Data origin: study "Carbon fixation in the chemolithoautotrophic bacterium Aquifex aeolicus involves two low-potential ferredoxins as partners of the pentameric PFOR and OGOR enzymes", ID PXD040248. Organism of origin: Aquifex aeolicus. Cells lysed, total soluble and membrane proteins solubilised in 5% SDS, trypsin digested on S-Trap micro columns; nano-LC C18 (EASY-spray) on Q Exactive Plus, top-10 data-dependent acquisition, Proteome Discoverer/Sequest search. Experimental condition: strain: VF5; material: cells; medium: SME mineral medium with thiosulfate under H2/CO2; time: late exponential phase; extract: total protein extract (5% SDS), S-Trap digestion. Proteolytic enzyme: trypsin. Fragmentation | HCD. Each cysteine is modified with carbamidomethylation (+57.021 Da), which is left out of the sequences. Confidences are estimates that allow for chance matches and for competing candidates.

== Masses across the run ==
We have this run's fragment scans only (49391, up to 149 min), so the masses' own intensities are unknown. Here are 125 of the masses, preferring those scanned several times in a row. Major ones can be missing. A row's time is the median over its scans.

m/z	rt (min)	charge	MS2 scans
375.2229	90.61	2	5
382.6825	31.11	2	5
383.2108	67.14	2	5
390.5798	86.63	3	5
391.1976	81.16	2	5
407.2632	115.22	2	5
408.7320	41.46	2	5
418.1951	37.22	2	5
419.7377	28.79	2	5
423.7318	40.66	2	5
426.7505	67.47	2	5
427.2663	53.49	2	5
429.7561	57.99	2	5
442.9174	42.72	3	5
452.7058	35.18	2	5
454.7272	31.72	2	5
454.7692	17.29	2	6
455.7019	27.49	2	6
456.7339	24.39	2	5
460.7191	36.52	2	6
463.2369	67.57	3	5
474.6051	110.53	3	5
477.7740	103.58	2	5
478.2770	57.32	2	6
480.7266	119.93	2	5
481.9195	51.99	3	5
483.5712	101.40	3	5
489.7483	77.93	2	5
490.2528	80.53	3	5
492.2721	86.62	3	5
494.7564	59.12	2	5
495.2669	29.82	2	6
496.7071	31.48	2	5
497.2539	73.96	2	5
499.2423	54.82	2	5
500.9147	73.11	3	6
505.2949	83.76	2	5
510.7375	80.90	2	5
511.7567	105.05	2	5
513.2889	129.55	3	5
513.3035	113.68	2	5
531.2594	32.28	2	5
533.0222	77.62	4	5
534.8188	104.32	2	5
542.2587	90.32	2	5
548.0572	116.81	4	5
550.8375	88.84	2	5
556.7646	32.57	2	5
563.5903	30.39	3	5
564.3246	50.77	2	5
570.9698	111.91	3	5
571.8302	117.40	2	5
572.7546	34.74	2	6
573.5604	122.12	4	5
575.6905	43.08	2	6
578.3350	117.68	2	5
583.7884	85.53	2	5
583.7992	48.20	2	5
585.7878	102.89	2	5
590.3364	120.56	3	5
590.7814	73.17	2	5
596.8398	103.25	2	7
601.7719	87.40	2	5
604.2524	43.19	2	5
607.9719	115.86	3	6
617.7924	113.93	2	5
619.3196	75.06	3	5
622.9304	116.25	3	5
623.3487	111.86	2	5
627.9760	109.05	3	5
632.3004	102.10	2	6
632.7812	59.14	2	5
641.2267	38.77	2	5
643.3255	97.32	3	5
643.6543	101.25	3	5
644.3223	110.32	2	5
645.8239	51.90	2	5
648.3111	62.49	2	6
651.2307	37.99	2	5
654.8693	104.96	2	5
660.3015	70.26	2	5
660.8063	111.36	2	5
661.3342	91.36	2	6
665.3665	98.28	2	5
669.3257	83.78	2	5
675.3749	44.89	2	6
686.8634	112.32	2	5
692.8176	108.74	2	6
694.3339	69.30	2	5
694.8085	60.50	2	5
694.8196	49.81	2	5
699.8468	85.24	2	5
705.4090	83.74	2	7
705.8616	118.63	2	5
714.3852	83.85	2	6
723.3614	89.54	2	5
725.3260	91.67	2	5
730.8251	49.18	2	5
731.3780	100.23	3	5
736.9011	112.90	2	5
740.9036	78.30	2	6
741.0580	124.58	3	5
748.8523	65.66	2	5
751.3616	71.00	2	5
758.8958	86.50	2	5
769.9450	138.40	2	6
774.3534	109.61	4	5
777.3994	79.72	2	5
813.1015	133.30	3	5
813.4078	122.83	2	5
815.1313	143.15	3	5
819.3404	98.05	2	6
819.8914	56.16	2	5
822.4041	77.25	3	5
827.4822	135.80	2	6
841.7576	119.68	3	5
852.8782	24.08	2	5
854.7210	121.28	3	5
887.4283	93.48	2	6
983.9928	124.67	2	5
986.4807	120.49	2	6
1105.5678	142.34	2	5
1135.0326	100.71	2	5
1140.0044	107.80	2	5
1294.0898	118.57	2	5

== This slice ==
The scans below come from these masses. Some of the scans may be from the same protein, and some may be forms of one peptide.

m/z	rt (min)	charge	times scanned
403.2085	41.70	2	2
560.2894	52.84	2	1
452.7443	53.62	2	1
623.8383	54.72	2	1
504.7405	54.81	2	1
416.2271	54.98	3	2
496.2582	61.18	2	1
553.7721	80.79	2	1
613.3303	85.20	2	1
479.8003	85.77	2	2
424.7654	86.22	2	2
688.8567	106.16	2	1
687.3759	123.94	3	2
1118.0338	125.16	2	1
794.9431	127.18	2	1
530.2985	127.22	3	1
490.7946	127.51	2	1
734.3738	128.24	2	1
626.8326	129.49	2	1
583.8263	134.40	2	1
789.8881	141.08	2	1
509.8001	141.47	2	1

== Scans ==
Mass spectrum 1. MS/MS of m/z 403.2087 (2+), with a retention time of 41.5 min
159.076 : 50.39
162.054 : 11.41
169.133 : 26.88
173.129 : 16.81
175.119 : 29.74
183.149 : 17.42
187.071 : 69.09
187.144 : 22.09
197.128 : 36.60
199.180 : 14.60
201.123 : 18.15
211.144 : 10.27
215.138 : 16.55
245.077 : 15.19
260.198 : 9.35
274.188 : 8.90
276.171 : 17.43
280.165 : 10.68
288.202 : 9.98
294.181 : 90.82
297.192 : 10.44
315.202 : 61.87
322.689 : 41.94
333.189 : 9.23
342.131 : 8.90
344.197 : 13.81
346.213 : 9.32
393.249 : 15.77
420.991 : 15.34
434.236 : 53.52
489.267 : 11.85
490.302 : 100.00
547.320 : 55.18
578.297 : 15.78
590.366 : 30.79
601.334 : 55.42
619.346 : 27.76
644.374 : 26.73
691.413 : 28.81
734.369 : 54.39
Peaks accounted for: 294.181: y2 +FK; 393.249: y3 +V; 490.302: y4 +P; 619.346: y5 +E; 734.369: y6 +D; 187.071: b2 +AD; 276.171: y2-H2O; 601.334: y5-H2O; 159.076: a2; 169.133: internal-PV-CO; 197.128: internal-PV; 245.077: internal-DE; 342.131: internal-DEP; 344.197: internal-PVF
Top candidate: ADEPVFK - very high, 99%
From: Orotate phosphoribosyltransferase (pyrE, O67742)

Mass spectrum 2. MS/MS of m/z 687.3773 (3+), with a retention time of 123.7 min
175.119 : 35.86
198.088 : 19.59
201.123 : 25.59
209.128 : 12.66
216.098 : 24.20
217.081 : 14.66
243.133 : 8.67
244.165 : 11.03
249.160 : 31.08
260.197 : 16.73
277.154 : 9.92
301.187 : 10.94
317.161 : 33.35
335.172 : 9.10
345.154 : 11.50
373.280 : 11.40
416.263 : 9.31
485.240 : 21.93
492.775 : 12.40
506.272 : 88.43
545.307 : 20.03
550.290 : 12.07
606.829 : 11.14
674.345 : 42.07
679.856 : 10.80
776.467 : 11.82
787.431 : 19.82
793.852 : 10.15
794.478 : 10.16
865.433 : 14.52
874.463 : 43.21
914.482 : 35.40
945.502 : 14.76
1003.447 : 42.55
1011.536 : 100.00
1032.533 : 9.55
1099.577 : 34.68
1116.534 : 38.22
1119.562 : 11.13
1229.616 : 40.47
Peaks accounted for: 175.119: y1 +R; 416.263: y3 +IQ; 545.307: y4 +E; 674.345: y5 +E; 787.431: y6 +L; 874.463: y7 +S; 945.502: y8 +A; 1032.533: y9 +S; 1119.562: y10 +S; 794.478: b8; 776.467: b8-H2O; 201.123: a2; 243.133: internal-LE
Top candidate: EVGVKPLAFSSASLEEIQR - high, 90%
From: PpiC domain-containing protein (aq_592, O66854)

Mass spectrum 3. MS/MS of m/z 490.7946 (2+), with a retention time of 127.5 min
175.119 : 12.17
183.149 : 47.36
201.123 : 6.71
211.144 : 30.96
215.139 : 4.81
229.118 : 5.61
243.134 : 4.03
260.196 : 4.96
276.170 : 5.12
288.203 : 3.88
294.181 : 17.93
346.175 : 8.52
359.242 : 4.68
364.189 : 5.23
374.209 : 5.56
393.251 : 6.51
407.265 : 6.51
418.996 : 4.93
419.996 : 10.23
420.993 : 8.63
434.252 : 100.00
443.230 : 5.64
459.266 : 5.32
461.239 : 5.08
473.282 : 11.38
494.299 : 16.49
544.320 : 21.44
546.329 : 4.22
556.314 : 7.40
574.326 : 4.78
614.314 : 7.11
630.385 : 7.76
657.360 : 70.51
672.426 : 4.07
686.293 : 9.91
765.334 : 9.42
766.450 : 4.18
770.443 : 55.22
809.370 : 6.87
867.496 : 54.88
Peaks accounted for: 294.181: y2 +FK; 407.265: y3 +L; 494.299: y4 +S; 657.360: y5 +Y; 770.443: y6 +L; 867.496: y7 +P; 434.252: y7++; 211.144: b2 +IP; 574.326: b5 +LYS; 276.170: y2-H2O; 556.314: b5-H2O; 183.149: a2; 546.329: a5; 201.123: internal-SL; 346.175: internal-LYS-H2O; 364.189: internal-LYS; 374.209: internal-PLY; 461.239: internal-PLYS
Top candidate: IPLYSLFK - very high, 99%
From: Orotate phosphoribosyltransferase (pyrE, O67742)

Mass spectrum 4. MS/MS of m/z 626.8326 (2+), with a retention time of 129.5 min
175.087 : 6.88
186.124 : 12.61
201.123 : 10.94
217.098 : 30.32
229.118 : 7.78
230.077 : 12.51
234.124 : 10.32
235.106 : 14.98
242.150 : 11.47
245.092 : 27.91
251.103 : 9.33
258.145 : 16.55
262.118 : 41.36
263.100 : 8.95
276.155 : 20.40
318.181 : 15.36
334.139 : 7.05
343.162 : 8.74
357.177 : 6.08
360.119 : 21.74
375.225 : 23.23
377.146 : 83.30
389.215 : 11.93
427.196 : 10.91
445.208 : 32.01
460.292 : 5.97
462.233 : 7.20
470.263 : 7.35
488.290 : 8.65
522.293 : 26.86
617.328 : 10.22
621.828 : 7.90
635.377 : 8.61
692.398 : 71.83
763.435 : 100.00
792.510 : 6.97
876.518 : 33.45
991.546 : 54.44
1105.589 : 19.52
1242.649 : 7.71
Peaks accounted for: 276.155: y2 +EK; 375.225: y3 +V; 522.293: y4 +F; 635.377: y5 +L; 692.398: y6 +G; 763.435: y7 +A; 876.518: y8 +L; 991.546: y9 +D; 1105.589: y10 +N; 262.118: b2 +FN; 377.146: b3 +D; 258.145: y2-H2O; 245.092: b2-NH3; 360.119: b3-NH3; 234.124: a2; 201.123: internal-DL-CO; 229.118: internal-DL; 230.077: internal-ND; 242.150: internal-LAG; 318.181: internal-GLF; 343.162: internal-NDL; 357.177: internal-DLAG; 389.215: internal-AGLF
Top candidate: FNDLAGLFVEK - very high, 99%
From: PpiC domain-containing protein (aq_592, O66854)

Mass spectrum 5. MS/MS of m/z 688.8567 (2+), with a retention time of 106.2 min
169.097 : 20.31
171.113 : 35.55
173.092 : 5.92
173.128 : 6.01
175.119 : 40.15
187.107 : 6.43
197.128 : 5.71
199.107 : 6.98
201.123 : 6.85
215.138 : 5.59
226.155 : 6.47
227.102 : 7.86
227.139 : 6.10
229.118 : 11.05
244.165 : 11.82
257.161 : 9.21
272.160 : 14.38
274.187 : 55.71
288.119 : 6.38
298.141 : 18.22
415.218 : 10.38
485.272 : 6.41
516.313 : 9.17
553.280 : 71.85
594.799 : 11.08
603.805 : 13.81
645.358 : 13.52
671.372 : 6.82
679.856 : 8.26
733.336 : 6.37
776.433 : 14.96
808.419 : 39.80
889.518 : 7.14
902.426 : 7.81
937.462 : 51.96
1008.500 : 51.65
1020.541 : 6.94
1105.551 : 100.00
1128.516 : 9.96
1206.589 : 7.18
Peaks accounted for: 175.119: y1 +R; 274.187: y2 +V; 516.313: y4 +EI; 645.358: y5 +E; 808.419: y6 +Y; 937.462: y7 +E; 1008.500: y8 +A; 1105.551: y9 +P; 553.280: y9++; 1206.589: y10 +T; 603.805: y10++; 171.113: b2 +GL; 272.160: b3 +T; 257.161: y2-NH3; 594.799: y10-H2O++; 244.165: a3; 679.856: parent-H2O++; 169.097: internal-PA; 197.128: internal-LT-H2O; 199.107: internal-TP; 215.138: internal-LT; 298.141: internal-PAE
Top candidate: GLTPAEYEEIVR - very high, 99%
From: PpiC domain-containing protein (aq_592, O66854)

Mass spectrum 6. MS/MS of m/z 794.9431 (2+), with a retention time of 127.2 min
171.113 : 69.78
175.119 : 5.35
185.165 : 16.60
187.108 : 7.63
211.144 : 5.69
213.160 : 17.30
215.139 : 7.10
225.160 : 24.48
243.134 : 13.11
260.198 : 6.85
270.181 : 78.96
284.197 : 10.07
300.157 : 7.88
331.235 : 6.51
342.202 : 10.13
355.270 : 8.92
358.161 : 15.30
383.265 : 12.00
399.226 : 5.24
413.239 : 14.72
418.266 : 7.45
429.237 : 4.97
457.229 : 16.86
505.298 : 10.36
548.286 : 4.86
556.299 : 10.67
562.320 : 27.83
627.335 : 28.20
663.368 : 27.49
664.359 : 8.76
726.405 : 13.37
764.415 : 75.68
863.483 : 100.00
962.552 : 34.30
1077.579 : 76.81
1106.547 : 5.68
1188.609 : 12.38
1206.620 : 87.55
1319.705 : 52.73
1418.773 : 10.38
Peaks accounted for: 260.198: y2 +LK; 331.235: y3 +A; 418.266: y4 +S; 505.298: y5 +S; 562.320: y6 +G; 663.368: y7 +T; 764.415: y8 +T; 863.483: y9 +V; 962.552: y10 +V; 1077.579: y11 +D; 1206.620: y12 +E; 1319.705: y13 +L; 1418.773: y14 +V; 171.113: b2 +VA; 270.181: b3 +V; 383.265: b4 +L; 627.335: b6 +ED; 726.405: b7 +V; 1188.609: y12-H2O; 355.270: a4; 185.165: internal-VL-CO; 213.160: internal-VL; 215.139: internal-LE-CO; 243.134: internal-LE; 284.197: internal-AVL; 342.202: internal-VLE; 358.161: internal-LED; 413.239: internal-AVLE; 457.229: internal-VLED
Top candidate: VAVLEDVVTTGSSALK - very high, 99%
From: Orotate phosphoribosyltransferase (pyrE, O67742)

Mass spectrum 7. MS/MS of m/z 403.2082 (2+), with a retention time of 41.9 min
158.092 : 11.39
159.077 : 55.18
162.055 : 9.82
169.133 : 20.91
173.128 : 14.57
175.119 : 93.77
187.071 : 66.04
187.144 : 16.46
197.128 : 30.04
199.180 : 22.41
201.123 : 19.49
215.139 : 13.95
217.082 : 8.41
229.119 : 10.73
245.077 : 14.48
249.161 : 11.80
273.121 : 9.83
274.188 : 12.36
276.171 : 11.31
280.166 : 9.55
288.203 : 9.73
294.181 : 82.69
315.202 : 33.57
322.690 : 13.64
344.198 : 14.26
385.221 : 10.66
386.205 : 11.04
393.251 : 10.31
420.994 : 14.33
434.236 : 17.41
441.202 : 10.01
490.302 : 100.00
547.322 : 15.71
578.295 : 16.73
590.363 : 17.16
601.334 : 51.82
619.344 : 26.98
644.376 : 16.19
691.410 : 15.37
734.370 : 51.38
The same precursor as scan 1 and at about the same time. The peaks in common include scan 1's b2, y2, y3, y4, y5 and y6.
Peaks accounted for: 294.181: y2 +FK; 393.251: y3 +V; 490.302: y4 +P; 619.344: y5 +E; 734.370: y6 +D; 187.071: b2 +AD; 276.171: y2-H2O; 601.334: y5-H2O; 159.077: a2; 169.133: internal-PV-CO; 197.128: internal-PV; 217.082: internal-DE-CO; 245.077: internal-DE; 344.198: internal-PVF
Top candidate: ADEPVFK - very high, 99%
From: Orotate phosphoribosyltransferase (pyrE, O67742)

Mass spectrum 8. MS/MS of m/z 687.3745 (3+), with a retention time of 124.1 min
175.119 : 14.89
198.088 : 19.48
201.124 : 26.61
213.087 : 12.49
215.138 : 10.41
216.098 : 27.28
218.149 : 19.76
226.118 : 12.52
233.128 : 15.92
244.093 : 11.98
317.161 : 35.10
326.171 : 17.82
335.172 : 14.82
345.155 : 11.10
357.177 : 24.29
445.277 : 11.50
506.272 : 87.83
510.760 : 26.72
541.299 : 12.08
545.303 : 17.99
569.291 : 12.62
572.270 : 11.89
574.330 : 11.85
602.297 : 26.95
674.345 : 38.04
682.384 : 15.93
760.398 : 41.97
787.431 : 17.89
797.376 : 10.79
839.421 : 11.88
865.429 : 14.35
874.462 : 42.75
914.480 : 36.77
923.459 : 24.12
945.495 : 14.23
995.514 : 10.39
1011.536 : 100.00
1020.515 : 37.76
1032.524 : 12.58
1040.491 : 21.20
Same precursor as scan 2 and at about the same time. Recurring here: scan 2's y1, y4, y5, y6, y7, y8 and y9.
Peaks accounted for: 175.119: y1 +R; 545.303: y4 +EIQ; 674.345: y5 +E; 787.431: y6 +L; 874.462: y7 +S; 945.495: y8 +A; 1032.524: y9 +S; 201.124: a2
Top candidate: EVGVKPLAFSSASLEEIQR - high, 90%
From: PpiC domain-containing protein (aq_592, O66854)

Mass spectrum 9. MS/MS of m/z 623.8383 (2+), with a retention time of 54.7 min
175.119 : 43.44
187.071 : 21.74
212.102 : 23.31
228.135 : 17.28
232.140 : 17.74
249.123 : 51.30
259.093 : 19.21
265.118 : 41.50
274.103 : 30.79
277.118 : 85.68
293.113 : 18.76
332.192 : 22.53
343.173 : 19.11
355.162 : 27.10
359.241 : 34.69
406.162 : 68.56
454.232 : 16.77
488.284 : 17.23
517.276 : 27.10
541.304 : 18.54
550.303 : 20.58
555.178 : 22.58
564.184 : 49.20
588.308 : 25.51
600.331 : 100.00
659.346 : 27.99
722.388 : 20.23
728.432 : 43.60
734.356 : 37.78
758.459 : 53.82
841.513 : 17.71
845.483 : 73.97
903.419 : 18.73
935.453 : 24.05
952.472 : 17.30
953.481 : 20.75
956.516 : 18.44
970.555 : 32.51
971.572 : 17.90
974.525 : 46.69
Peaks accounted for: 600.331: y5; 728.432: y6 +K; 841.513: y7 +L; 970.555: y8 +E; 550.303: y9++ +E; 277.118: b2 +FE; 406.162: b3 +E; 249.123: a2; 355.162: internal-PEQ; 454.232: internal-PEQV
Top candidate: FEELKPEQVK - very high, 99%
From: PpiC domain-containing protein (aq_592, O66854)

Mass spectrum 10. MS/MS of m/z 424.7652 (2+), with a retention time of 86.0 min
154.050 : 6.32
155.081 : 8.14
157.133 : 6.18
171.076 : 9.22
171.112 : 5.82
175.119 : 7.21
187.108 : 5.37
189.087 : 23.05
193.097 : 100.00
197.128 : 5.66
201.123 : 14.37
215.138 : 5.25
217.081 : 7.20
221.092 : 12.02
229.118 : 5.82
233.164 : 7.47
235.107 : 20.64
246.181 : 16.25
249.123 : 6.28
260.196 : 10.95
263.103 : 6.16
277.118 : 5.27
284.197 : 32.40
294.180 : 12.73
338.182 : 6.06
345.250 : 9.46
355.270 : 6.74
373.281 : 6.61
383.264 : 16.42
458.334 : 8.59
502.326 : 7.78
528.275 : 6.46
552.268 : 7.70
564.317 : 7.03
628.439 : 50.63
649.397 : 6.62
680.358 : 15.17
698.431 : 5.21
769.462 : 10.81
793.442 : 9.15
Peaks accounted for: 246.181: y2 +VK; 345.250: y3 +V; 458.334: y4 +L; 628.439: y6 +GI; 221.092: b2 +GY; 193.097: a2; 284.197: internal-GIL; 383.264: internal-GILV
Top candidate: GYGILVVK - very high, 98%
From: PpiC domain-containing protein (aq_592, O66854)

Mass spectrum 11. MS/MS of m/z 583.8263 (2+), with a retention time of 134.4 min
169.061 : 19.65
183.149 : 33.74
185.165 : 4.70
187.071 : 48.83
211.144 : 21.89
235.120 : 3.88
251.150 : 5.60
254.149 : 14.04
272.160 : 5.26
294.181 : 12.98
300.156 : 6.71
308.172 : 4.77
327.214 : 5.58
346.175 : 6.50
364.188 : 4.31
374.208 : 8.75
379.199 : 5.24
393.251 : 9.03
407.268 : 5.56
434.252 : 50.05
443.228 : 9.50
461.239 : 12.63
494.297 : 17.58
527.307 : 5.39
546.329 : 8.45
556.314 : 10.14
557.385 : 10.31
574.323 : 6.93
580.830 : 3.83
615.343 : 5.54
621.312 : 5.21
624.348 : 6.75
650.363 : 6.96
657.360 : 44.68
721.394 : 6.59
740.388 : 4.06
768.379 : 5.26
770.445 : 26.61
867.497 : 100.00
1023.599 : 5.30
Compared with scan 3, the neutral mass is about 186.06 Da heavier. Recurring here: that scan's y2, y3, y4, y5, y6, y7 and y7++.
Peaks accounted for: 294.181: y2 +FK; 407.268: y3 +L; 494.297: y4 +S; 657.360: y5 +Y; 770.445: y6 +L; 867.497: y7 +P; 434.252: y7++; 187.071: b2 +EG; 300.156: b3 +I; 169.061: b2-H2O; 379.199: b4-H2O; 272.160: a3; 183.149: internal-IP-CO; 211.144: internal-IP; 346.175: internal-LYS-H2O; 364.188: internal-LYS; 374.208: internal-PLY; 461.239: internal-PLYS; 574.323: internal-PLYSL; 721.394: internal-PLYSLF
Top candidate: EGIPLYSLFK - very high, 99%
From: Orotate phosphoribosyltransferase (pyrE, O67742)

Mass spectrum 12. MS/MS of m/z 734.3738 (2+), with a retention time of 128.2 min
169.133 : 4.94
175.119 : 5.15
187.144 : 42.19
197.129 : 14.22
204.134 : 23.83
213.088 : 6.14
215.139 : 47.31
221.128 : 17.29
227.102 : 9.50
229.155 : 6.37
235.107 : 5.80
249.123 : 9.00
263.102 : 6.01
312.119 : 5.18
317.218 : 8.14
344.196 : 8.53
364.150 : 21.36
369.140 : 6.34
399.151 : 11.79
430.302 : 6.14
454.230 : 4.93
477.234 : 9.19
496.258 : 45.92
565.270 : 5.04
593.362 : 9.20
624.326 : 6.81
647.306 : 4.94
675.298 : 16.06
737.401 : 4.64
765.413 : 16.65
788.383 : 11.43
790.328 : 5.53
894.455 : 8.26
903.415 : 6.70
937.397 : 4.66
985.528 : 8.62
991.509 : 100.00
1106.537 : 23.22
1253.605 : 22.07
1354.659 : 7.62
Peaks accounted for: 204.134: y2 +GK; 317.218: y3 +I; 430.302: y4 +L; 593.362: y5 +Y; 765.413: y7 +GD; 894.455: y8 +E; 991.509: y9 +P; 496.258: y9++; 1106.537: y10 +D; 1253.605: y11 +F; 1354.659: y12 +T; 215.139: b2 +IT; 477.234: b4 +FD; 197.129: b2-H2O; 344.196: b3-H2O; 187.144: a2; 213.088: internal-DP; 221.128: internal-TF-CO; 227.102: internal-PE; 235.107: internal-FD-CO; 249.123: internal-TF; 263.102: internal-FD; 364.150: internal-TFD; 399.151: internal-DPEG; 675.298: internal-PEGDYL
Top candidate: ITFDPEGDYLIGK - very high, 99%
From: Orotate phosphoribosyltransferase (pyrE, O67742)

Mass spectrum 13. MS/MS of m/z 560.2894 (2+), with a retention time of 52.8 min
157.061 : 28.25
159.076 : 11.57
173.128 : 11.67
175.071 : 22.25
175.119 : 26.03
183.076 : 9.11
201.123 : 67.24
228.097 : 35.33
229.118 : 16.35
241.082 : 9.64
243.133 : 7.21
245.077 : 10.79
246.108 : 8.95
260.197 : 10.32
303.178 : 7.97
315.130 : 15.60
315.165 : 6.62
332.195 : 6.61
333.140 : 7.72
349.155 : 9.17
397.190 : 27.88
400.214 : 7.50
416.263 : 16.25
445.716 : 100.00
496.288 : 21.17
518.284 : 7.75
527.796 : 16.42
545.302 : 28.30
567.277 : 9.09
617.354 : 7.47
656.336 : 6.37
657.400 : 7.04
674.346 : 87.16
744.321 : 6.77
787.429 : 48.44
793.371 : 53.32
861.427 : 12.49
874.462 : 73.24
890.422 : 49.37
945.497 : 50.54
Relative to scan 8, this peptide measures about 940.54 Da lighter. The peaks in common include that scan's y1, y4, y5, y6, y7 and y8.
Peaks accounted for: 175.119: y1 +R; 303.178: y2 +Q; 416.263: y3 +I; 545.302: y4 +E; 674.346: y5 +E; 787.429: y6 +L; 874.462: y7 +S; 945.497: y8 +A; 175.071: b2 +SS; 246.108: b3 +A; 333.140: b4 +S; 656.336: y5-H2O; 157.061: b2-H2O; 228.097: b3-H2O; 315.130: b4-H2O; 159.076: internal-SA; 173.128: internal-SL-CO; 201.123: internal-SL; 243.133: internal-LE
Top candidate: SSASLEEIQR - high, 90%
From: PpiC domain-containing protein (aq_592, O66854)

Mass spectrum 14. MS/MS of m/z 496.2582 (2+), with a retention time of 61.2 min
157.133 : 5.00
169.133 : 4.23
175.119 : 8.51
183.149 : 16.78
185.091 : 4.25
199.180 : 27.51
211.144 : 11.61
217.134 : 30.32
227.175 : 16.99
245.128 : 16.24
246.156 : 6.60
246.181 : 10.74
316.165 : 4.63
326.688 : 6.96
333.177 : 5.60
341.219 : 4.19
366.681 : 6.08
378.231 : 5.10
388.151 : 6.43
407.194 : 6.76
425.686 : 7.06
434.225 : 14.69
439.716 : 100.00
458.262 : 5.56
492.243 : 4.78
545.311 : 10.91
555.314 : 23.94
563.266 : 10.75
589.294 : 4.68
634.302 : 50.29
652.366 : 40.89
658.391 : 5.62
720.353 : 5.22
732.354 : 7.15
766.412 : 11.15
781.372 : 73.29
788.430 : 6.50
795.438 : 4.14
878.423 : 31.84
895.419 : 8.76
Peaks accounted for: 333.177: y3 +GEK; 434.225: y4 +T; 563.266: y5 +E; 634.302: y6 +A; 781.372: y7 +F; 878.423: y8 +P; 439.716: y8++; 211.144: b2 +LP; 183.149: a2; 217.134: internal-PF-CO; 245.128: internal-PF; 316.165: internal-PFA
Top candidate: LPFAETGEK - very high, 99%
From: Biopolymer transporter ExbD (aq_1987, O67794)
Probable second peptide in the scan: LLNPPPDVK (2+), giving 227.175: b2; 246.181: y2; 341.219: b3; 458.262: y4; 555.314: y5; 652.366: y6; 766.412: y7

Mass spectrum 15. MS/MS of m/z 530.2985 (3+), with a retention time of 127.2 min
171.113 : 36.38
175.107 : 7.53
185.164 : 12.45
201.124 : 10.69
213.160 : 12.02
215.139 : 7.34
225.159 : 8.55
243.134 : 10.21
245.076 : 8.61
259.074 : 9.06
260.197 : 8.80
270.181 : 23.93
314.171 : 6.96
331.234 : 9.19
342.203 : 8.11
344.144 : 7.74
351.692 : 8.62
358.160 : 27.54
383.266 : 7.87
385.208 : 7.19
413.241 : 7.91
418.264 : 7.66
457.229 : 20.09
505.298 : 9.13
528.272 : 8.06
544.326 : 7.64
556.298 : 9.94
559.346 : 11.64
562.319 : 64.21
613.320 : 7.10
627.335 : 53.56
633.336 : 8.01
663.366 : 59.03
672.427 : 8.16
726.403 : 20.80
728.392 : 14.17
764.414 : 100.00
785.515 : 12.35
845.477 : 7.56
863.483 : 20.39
The same neutral mass as scan 6, at another charge and at about the same time. Shared peaks include that scan's y2, y3, y4, y5, y6, y7, y8 and y9.
Peaks accounted for: 260.197: y2 +LK; 331.234: y3 +A; 418.264: y4 +S; 505.298: y5 +S; 562.319: y6 +G; 663.366: y7 +T; 764.414: y8 +T; 863.483: y9 +V; 171.113: b2 +VA; 270.181: b3 +V; 383.266: b4 +L; 627.335: b6 +ED; 726.403: b7 +V; 201.124: y4-NH3++; 845.477: y9-H2O; 185.164: internal-VL-CO; 213.160: internal-VL; 215.139: internal-LE-CO; 243.134: internal-LE; 245.076: internal-ED; 314.171: internal-DVV; 342.203: internal-VLE; 344.144: internal-EDV; 358.160: internal-LED; 413.241: internal-AVLE; 457.229: internal-VLED
Top candidate: VAVLEDVVTTGSSALK - very high, 99%
From: Orotate phosphoribosyltransferase (pyrE, O67742)

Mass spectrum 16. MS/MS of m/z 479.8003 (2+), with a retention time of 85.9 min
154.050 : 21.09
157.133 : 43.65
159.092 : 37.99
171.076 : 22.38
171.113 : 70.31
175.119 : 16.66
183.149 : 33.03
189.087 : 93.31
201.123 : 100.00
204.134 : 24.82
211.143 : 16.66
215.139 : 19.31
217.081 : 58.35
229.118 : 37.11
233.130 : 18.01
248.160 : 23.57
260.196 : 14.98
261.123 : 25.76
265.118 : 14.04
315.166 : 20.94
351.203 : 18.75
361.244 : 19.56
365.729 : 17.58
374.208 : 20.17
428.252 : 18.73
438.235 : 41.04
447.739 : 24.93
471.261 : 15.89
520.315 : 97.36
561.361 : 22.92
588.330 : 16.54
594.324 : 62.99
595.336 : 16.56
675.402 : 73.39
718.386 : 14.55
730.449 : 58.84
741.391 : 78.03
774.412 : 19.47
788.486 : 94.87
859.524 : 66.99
Peaks accounted for: 248.160: y2 +TK; 361.244: y3 +I; 561.361: y5 +SL; 675.402: y6 +N; 788.486: y7 +L; 859.524: y8 +A; 171.113: b2 +VA; 315.166: internal-LNS; 428.252: internal-LNSL
Top candidate: VALNSLITK - very high, 99%
From: PpiC domain-containing protein (aq_592, O66854)

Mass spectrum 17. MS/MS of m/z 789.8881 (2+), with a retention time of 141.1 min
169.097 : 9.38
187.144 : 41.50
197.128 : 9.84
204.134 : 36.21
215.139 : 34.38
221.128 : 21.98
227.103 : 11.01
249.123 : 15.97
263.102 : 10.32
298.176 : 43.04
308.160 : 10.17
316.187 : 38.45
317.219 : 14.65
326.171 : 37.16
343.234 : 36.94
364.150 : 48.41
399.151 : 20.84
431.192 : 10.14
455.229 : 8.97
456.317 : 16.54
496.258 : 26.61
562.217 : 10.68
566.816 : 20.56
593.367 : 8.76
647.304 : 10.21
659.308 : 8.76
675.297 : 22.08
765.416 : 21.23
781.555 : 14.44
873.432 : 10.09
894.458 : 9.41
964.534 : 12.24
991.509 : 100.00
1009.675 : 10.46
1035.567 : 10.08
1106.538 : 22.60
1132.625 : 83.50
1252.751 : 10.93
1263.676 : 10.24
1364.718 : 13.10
Against scan 12, this peptide measures about 111.03 Da heavier. The peaks in common include scan 12's y2, y3, y5, y7, y8, y9, y9++ and y10. Shifted by that mass: scan 12's b2 to 326.171 (b3 here).
Peaks accounted for: 204.134: y2 +GK; 317.219: y3 +I; 593.367: y5 +YL; 765.416: y7 +GD; 894.458: y8 +E; 991.509: y9 +P; 496.258: y9++; 1106.538: y10 +D; 326.171: b3 +[Gln->pyro-Glu]-QIT; 308.160: b3-H2O; 455.229: b4-H2O; 197.128: a2; 298.176: a3; 364.150: internal-TFD; 399.151: internal-DPEG; 562.217: internal-PEGDY; 675.297: internal-PEGDYL
Top candidate: [Gln->pyro-Glu]-QITFDPEGDYLIGK - very high, 99%
From: Orotate phosphoribosyltransferase (pyrE, O67742)

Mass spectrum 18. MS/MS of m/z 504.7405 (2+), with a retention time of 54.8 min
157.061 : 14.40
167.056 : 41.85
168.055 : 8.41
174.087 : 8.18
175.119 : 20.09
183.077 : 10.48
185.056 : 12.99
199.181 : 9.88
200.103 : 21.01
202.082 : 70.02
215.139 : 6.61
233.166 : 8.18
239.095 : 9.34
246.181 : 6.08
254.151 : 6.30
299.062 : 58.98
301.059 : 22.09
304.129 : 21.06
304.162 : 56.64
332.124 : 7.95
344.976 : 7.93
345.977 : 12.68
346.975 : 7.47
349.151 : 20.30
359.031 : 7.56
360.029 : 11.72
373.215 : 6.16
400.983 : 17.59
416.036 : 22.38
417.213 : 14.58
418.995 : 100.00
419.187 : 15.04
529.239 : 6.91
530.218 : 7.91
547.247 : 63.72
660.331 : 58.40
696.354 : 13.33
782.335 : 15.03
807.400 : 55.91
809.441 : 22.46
Peaks accounted for: 175.119: y1 +R; 304.162: y2 +E; 419.187: y3 +D; 547.247: y4 +Q; 660.331: y5 +L; 807.400: y6 +F; 202.082: b2 +SN; 349.151: b3 +F; 529.239: y4-H2O; 530.218: y4-NH3; 185.056: b2-NH3; 332.124: b3-NH3; 174.087: a2
Top candidate: SNFLQDER - very high, 99%
From: PpiC domain-containing protein (aq_592, O66854)

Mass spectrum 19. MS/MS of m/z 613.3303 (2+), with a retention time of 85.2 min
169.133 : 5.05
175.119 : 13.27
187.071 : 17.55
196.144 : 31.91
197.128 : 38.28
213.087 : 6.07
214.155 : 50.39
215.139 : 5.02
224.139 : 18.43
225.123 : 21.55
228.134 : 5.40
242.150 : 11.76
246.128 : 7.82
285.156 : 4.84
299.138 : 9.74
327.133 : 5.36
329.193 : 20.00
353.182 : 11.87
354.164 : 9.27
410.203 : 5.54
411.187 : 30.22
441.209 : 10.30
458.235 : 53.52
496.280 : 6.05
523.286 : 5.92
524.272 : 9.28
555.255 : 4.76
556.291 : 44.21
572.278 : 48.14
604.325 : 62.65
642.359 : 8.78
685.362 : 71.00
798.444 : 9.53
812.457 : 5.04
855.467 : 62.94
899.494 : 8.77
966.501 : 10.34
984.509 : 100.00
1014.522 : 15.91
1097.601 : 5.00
Peaks accounted for: 175.119: y1 +R; 458.235: y4 +PGE; 572.278: y5 +N; 685.362: y6 +L; 798.444: y7 +L; 855.467: y8 +G; 984.509: y9 +E; 1097.601: y10 +I; 242.150: b2 +QI; 441.209: y4-NH3; 555.255: y5-NH3; 966.501: y9-H2O; 224.139: b2-H2O; 225.123: b2-NH3; 353.182: b3-H2O; 354.164: b3-NH3; 410.203: b4-H2O; 411.187: b4-NH3; 523.286: b5-H2O; 524.272: b5-NH3; 214.155: a2; 604.325: parent-H2O++; 187.071: internal-EG; 228.134: internal-LN
Top candidate: QIEGLLNPGER - very high, 99%
From: Orotate phosphoribosyltransferase (pyrE, O67742)

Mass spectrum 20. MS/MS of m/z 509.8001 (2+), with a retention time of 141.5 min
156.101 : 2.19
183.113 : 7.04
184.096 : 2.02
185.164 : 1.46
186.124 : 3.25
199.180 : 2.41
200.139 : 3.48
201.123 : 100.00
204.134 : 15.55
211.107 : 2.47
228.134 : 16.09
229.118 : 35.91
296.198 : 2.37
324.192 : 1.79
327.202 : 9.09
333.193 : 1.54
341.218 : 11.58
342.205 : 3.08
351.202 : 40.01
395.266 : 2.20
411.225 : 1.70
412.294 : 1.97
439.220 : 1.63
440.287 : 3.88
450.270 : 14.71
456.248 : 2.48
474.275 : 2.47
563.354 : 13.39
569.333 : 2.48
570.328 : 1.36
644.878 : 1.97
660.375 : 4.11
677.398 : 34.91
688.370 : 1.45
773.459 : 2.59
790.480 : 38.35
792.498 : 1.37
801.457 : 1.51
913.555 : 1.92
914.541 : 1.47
Peaks accounted for: 204.134: y2 +GK; 351.202: y3 +F; 450.270: y4 +V; 563.354: y5 +L; 677.398: y6 +N; 790.480: y7 +L; 229.118: b2 +DL; 342.205: b3 +L; 456.248: b4 +N; 569.333: b5 +L; 186.124: y2-H2O; 333.193: y3-H2O; 660.375: y6-NH3; 773.459: y7-NH3; 211.107: b2-H2O; 324.192: b3-H2O; 439.220: b4-NH3; 201.123: a2; 200.139: internal-LN-CO; 228.134: internal-LN; 327.202: internal-NLV; 341.218: internal-LLN; 440.287: internal-LNLV
Top candidate: DLLNLVFGK - very high, 99%
From: PpiC domain-containing protein (aq_592, O66854)

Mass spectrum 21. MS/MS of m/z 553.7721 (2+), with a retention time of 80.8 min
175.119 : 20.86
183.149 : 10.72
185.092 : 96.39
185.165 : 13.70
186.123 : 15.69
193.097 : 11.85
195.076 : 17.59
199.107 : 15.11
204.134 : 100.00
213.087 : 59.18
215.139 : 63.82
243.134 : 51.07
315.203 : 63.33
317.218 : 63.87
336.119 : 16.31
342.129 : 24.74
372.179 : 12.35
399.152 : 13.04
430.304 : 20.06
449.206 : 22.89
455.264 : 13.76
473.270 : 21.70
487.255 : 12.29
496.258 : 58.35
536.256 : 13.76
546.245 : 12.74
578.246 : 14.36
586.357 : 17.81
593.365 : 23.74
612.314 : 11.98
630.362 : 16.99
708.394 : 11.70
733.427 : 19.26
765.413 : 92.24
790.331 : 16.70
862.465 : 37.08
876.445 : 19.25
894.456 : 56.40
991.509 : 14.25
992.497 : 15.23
Against scan 12, the neutral mass is about 361.20 Da lighter. The peaks in common include that scan's y2, y3, y4, y5, y7, y8, y9 and y9++.
Peaks accounted for: 204.134: y2 +GK; 317.218: y3 +I; 430.304: y4 +L; 593.365: y5 +Y; 708.394: y6 +D; 765.413: y7 +G; 894.456: y8 +E; 991.509: y9 +P; 496.258: y9++; 213.087: b2 +DP; 342.129: b3 +E; 399.152: b4 +G; 790.331: b7 +DYL; 186.123: y2-H2O; 876.445: y8-H2O; 487.255: y9-H2O++; 195.076: b2-H2O; 185.092: a2; 336.119: internal-GDY; 449.206: internal-GDYL
Top candidate: DPEGDYLIGK - very high, 99%
From: Orotate phosphoribosyltransferase (pyrE, O67742)

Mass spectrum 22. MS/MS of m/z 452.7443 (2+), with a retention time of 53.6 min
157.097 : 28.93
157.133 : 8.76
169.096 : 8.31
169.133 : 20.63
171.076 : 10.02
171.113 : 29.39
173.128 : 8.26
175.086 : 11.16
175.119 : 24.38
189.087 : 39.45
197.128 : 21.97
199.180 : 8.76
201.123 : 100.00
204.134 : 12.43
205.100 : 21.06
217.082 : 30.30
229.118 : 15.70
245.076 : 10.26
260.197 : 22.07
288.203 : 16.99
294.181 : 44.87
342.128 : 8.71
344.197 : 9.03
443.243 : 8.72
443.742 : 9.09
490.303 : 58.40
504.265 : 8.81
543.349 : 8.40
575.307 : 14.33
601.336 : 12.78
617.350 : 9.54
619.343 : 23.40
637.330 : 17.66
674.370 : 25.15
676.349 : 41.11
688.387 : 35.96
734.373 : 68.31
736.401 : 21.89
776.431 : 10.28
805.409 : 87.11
Against scan 1, this peptide measures about 99.07 Da heavier. Recurring here: scan 1's y2, y4, y5 and y6.
Peaks accounted for: 294.181: y2 +FK; 490.303: y4 +PV; 619.343: y5 +E; 734.373: y6 +D; 805.409: y7 +A; 171.113: b2 +VA; 601.336: y5-H2O; 443.742: parent-H2O++; 342.128: internal-DEP; 344.197: internal-PVF
Top candidate: VADEPVFK - very high, 99%
From: Orotate phosphoribosyltransferase (pyrE, O67742)

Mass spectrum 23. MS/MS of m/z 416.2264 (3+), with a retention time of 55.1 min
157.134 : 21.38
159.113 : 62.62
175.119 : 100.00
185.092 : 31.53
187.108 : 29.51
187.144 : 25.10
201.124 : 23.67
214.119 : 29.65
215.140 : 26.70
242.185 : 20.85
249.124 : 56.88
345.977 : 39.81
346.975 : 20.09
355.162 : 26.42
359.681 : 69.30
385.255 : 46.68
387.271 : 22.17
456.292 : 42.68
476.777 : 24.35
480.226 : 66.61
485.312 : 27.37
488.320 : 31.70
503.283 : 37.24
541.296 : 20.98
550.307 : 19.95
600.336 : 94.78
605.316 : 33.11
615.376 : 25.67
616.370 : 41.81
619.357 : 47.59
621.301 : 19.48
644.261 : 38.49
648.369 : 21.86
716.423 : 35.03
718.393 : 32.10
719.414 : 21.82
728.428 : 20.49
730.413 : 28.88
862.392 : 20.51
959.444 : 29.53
Same neutral mass as scan 9, at another charge and at about the same time. Shared peaks include that scan's y5, y6 and y9++.
Peaks accounted for: 503.283: y4; 600.336: y5 +P; 728.428: y6 +K; 550.307: y9++ +EEL; 476.777: y8-H2O++; 541.296: y9-H2O++; 249.124: a2
Top candidate: FEELKPEQVK - high, 90%
From: PpiC domain-containing protein (aq_592, O66854)

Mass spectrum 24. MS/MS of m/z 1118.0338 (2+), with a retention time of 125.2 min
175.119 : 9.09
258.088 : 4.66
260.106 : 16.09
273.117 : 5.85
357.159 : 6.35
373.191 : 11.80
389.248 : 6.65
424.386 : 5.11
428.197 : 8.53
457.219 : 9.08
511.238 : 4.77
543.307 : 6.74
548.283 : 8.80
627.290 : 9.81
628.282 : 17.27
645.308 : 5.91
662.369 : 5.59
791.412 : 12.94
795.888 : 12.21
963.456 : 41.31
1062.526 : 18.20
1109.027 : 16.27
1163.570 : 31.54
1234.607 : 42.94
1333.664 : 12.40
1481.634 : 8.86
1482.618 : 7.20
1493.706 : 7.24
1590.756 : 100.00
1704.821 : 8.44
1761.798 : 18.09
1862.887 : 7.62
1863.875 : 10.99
Peaks accounted for: 175.119: y1 +R; 389.248: y3 +TL; 662.369: y5 +CI; 791.412: y6 +E; 963.456: y8 +GD; 1062.526: y9 +V; 1163.570: y10 +T; 1234.607: y11 +A; 1333.664: y12 +V; 1493.706: y13 +C; 1590.756: y14 +P; 795.888: y14++; 1704.821: y15 +N; 1761.798: y16 +G; 1862.887: y17 +T; 260.106: b2 +QM; 373.191: b3 +L; 645.308: b6 +TGN; 457.219: b4-NH3; 627.290: b6-H2O; 628.282: b6-NH3; 1109.027: parent-H2O++; 258.088: internal-PC; 273.117: internal-TGN; 357.159: internal-PCV; 428.197: internal-PCVA
Top candidate: QMLTGNPCVATVGDECITLR - very high, 99%
From: PpiC domain-containing protein (aq_592, O66854)

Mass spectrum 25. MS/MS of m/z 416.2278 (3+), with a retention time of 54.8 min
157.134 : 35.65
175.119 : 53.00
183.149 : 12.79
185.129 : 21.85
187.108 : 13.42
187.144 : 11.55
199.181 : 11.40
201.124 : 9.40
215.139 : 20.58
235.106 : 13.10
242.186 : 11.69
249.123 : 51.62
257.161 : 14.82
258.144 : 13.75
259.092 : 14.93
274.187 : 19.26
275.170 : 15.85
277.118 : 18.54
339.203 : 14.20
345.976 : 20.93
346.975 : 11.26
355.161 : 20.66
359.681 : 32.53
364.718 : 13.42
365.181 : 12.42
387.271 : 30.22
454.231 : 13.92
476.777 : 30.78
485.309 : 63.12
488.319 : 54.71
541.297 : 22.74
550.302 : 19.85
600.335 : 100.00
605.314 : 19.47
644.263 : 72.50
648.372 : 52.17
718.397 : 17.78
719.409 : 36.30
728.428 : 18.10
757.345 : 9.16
The same neutral mass as scan 9, in a different charge state and at about the same time. The peaks in common include that scan's b2, y5, y6 and y9++.
Peaks accounted for: 600.335: y5; 728.428: y6 +K; 364.718: y6++; 550.302: y9++ +EEL; 277.118: b2 +FE; 476.777: y8-H2O++; 541.297: y9-H2O++; 249.123: a2; 355.161: internal-PEQ; 454.231: internal-PEQV
Top candidate: FEELKPEQVK - moderate, 75%; FEELKPEVQK - very low, 15%
Two adjacent residues could be the other way round.
From: PpiC domain-containing protein (aq_592, O66854), if the peptide is right

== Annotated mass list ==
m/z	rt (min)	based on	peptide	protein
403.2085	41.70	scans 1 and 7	ADEPVFK	pyrE
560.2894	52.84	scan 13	SSASLEEIQR	PpiC domain-containing protein (O66854)
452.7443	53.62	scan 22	VADEPVFK	pyrE
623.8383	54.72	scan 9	FEELKPEQVK	PpiC domain-containing protein (O66854)
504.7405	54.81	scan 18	SNFLQDER	PpiC domain-containing protein (O66854)
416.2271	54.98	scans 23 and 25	FEELKPEQVK	PpiC domain-containing protein (O66854)
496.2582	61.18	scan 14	LPFAETGEK	Biopolymer transporter ExbD (O67794)
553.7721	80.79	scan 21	DPEGDYLIGK	pyrE
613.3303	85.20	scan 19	QIEGLLNPGER	pyrE
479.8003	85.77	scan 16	VALNSLITK	PpiC domain-containing protein (O66854)
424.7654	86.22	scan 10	GYGILVVK	PpiC domain-containing protein (O66854)
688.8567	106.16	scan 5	GLTPAEYEEIVR	PpiC domain-containing protein (O66854)
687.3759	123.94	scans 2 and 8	EVGVKPLAFSSASLEEIQR	PpiC domain-containing protein (O66854)
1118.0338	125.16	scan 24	QMLTGNPCVATVGDECITLR	PpiC domain-containing protein (O66854)
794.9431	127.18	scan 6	VAVLEDVVTTGSSALK	pyrE
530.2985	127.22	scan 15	VAVLEDVVTTGSSALK	pyrE
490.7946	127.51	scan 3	IPLYSLFK	pyrE
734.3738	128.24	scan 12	ITFDPEGDYLIGK	pyrE
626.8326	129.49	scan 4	FNDLAGLFVEK	PpiC domain-containing protein (O66854)
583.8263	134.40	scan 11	EGIPLYSLFK	pyrE
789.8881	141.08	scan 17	[Gln->pyro-Glu]-QITFDPEGDYLIGK	pyrE
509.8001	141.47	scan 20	DLLNLVFGK	PpiC domain-containing protein (O66854)

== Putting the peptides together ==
- Scans 1, 3, 6, 7, 11, 12, 15, 17, 19, 21 and 22: 9 peptides of Orotate phosphoribosyltransferase (pyrE, O67742). These scans cover residues 20-27, 42-55, 111-137 and 169-178 of its 183 residues.
- Scans 2, 4, 5, 8, 9, 10, 13, 16, 18, 20, 23 and 24: 10 peptides of PpiC domain-containing protein (aq_592, O66854). These scans cover residues 35-54, 64-71, 79-87, 135-146, 334-352, 360-368, 380-387, 391-400 and 411-421 of its 437 residues. Scan 25 may belong here too.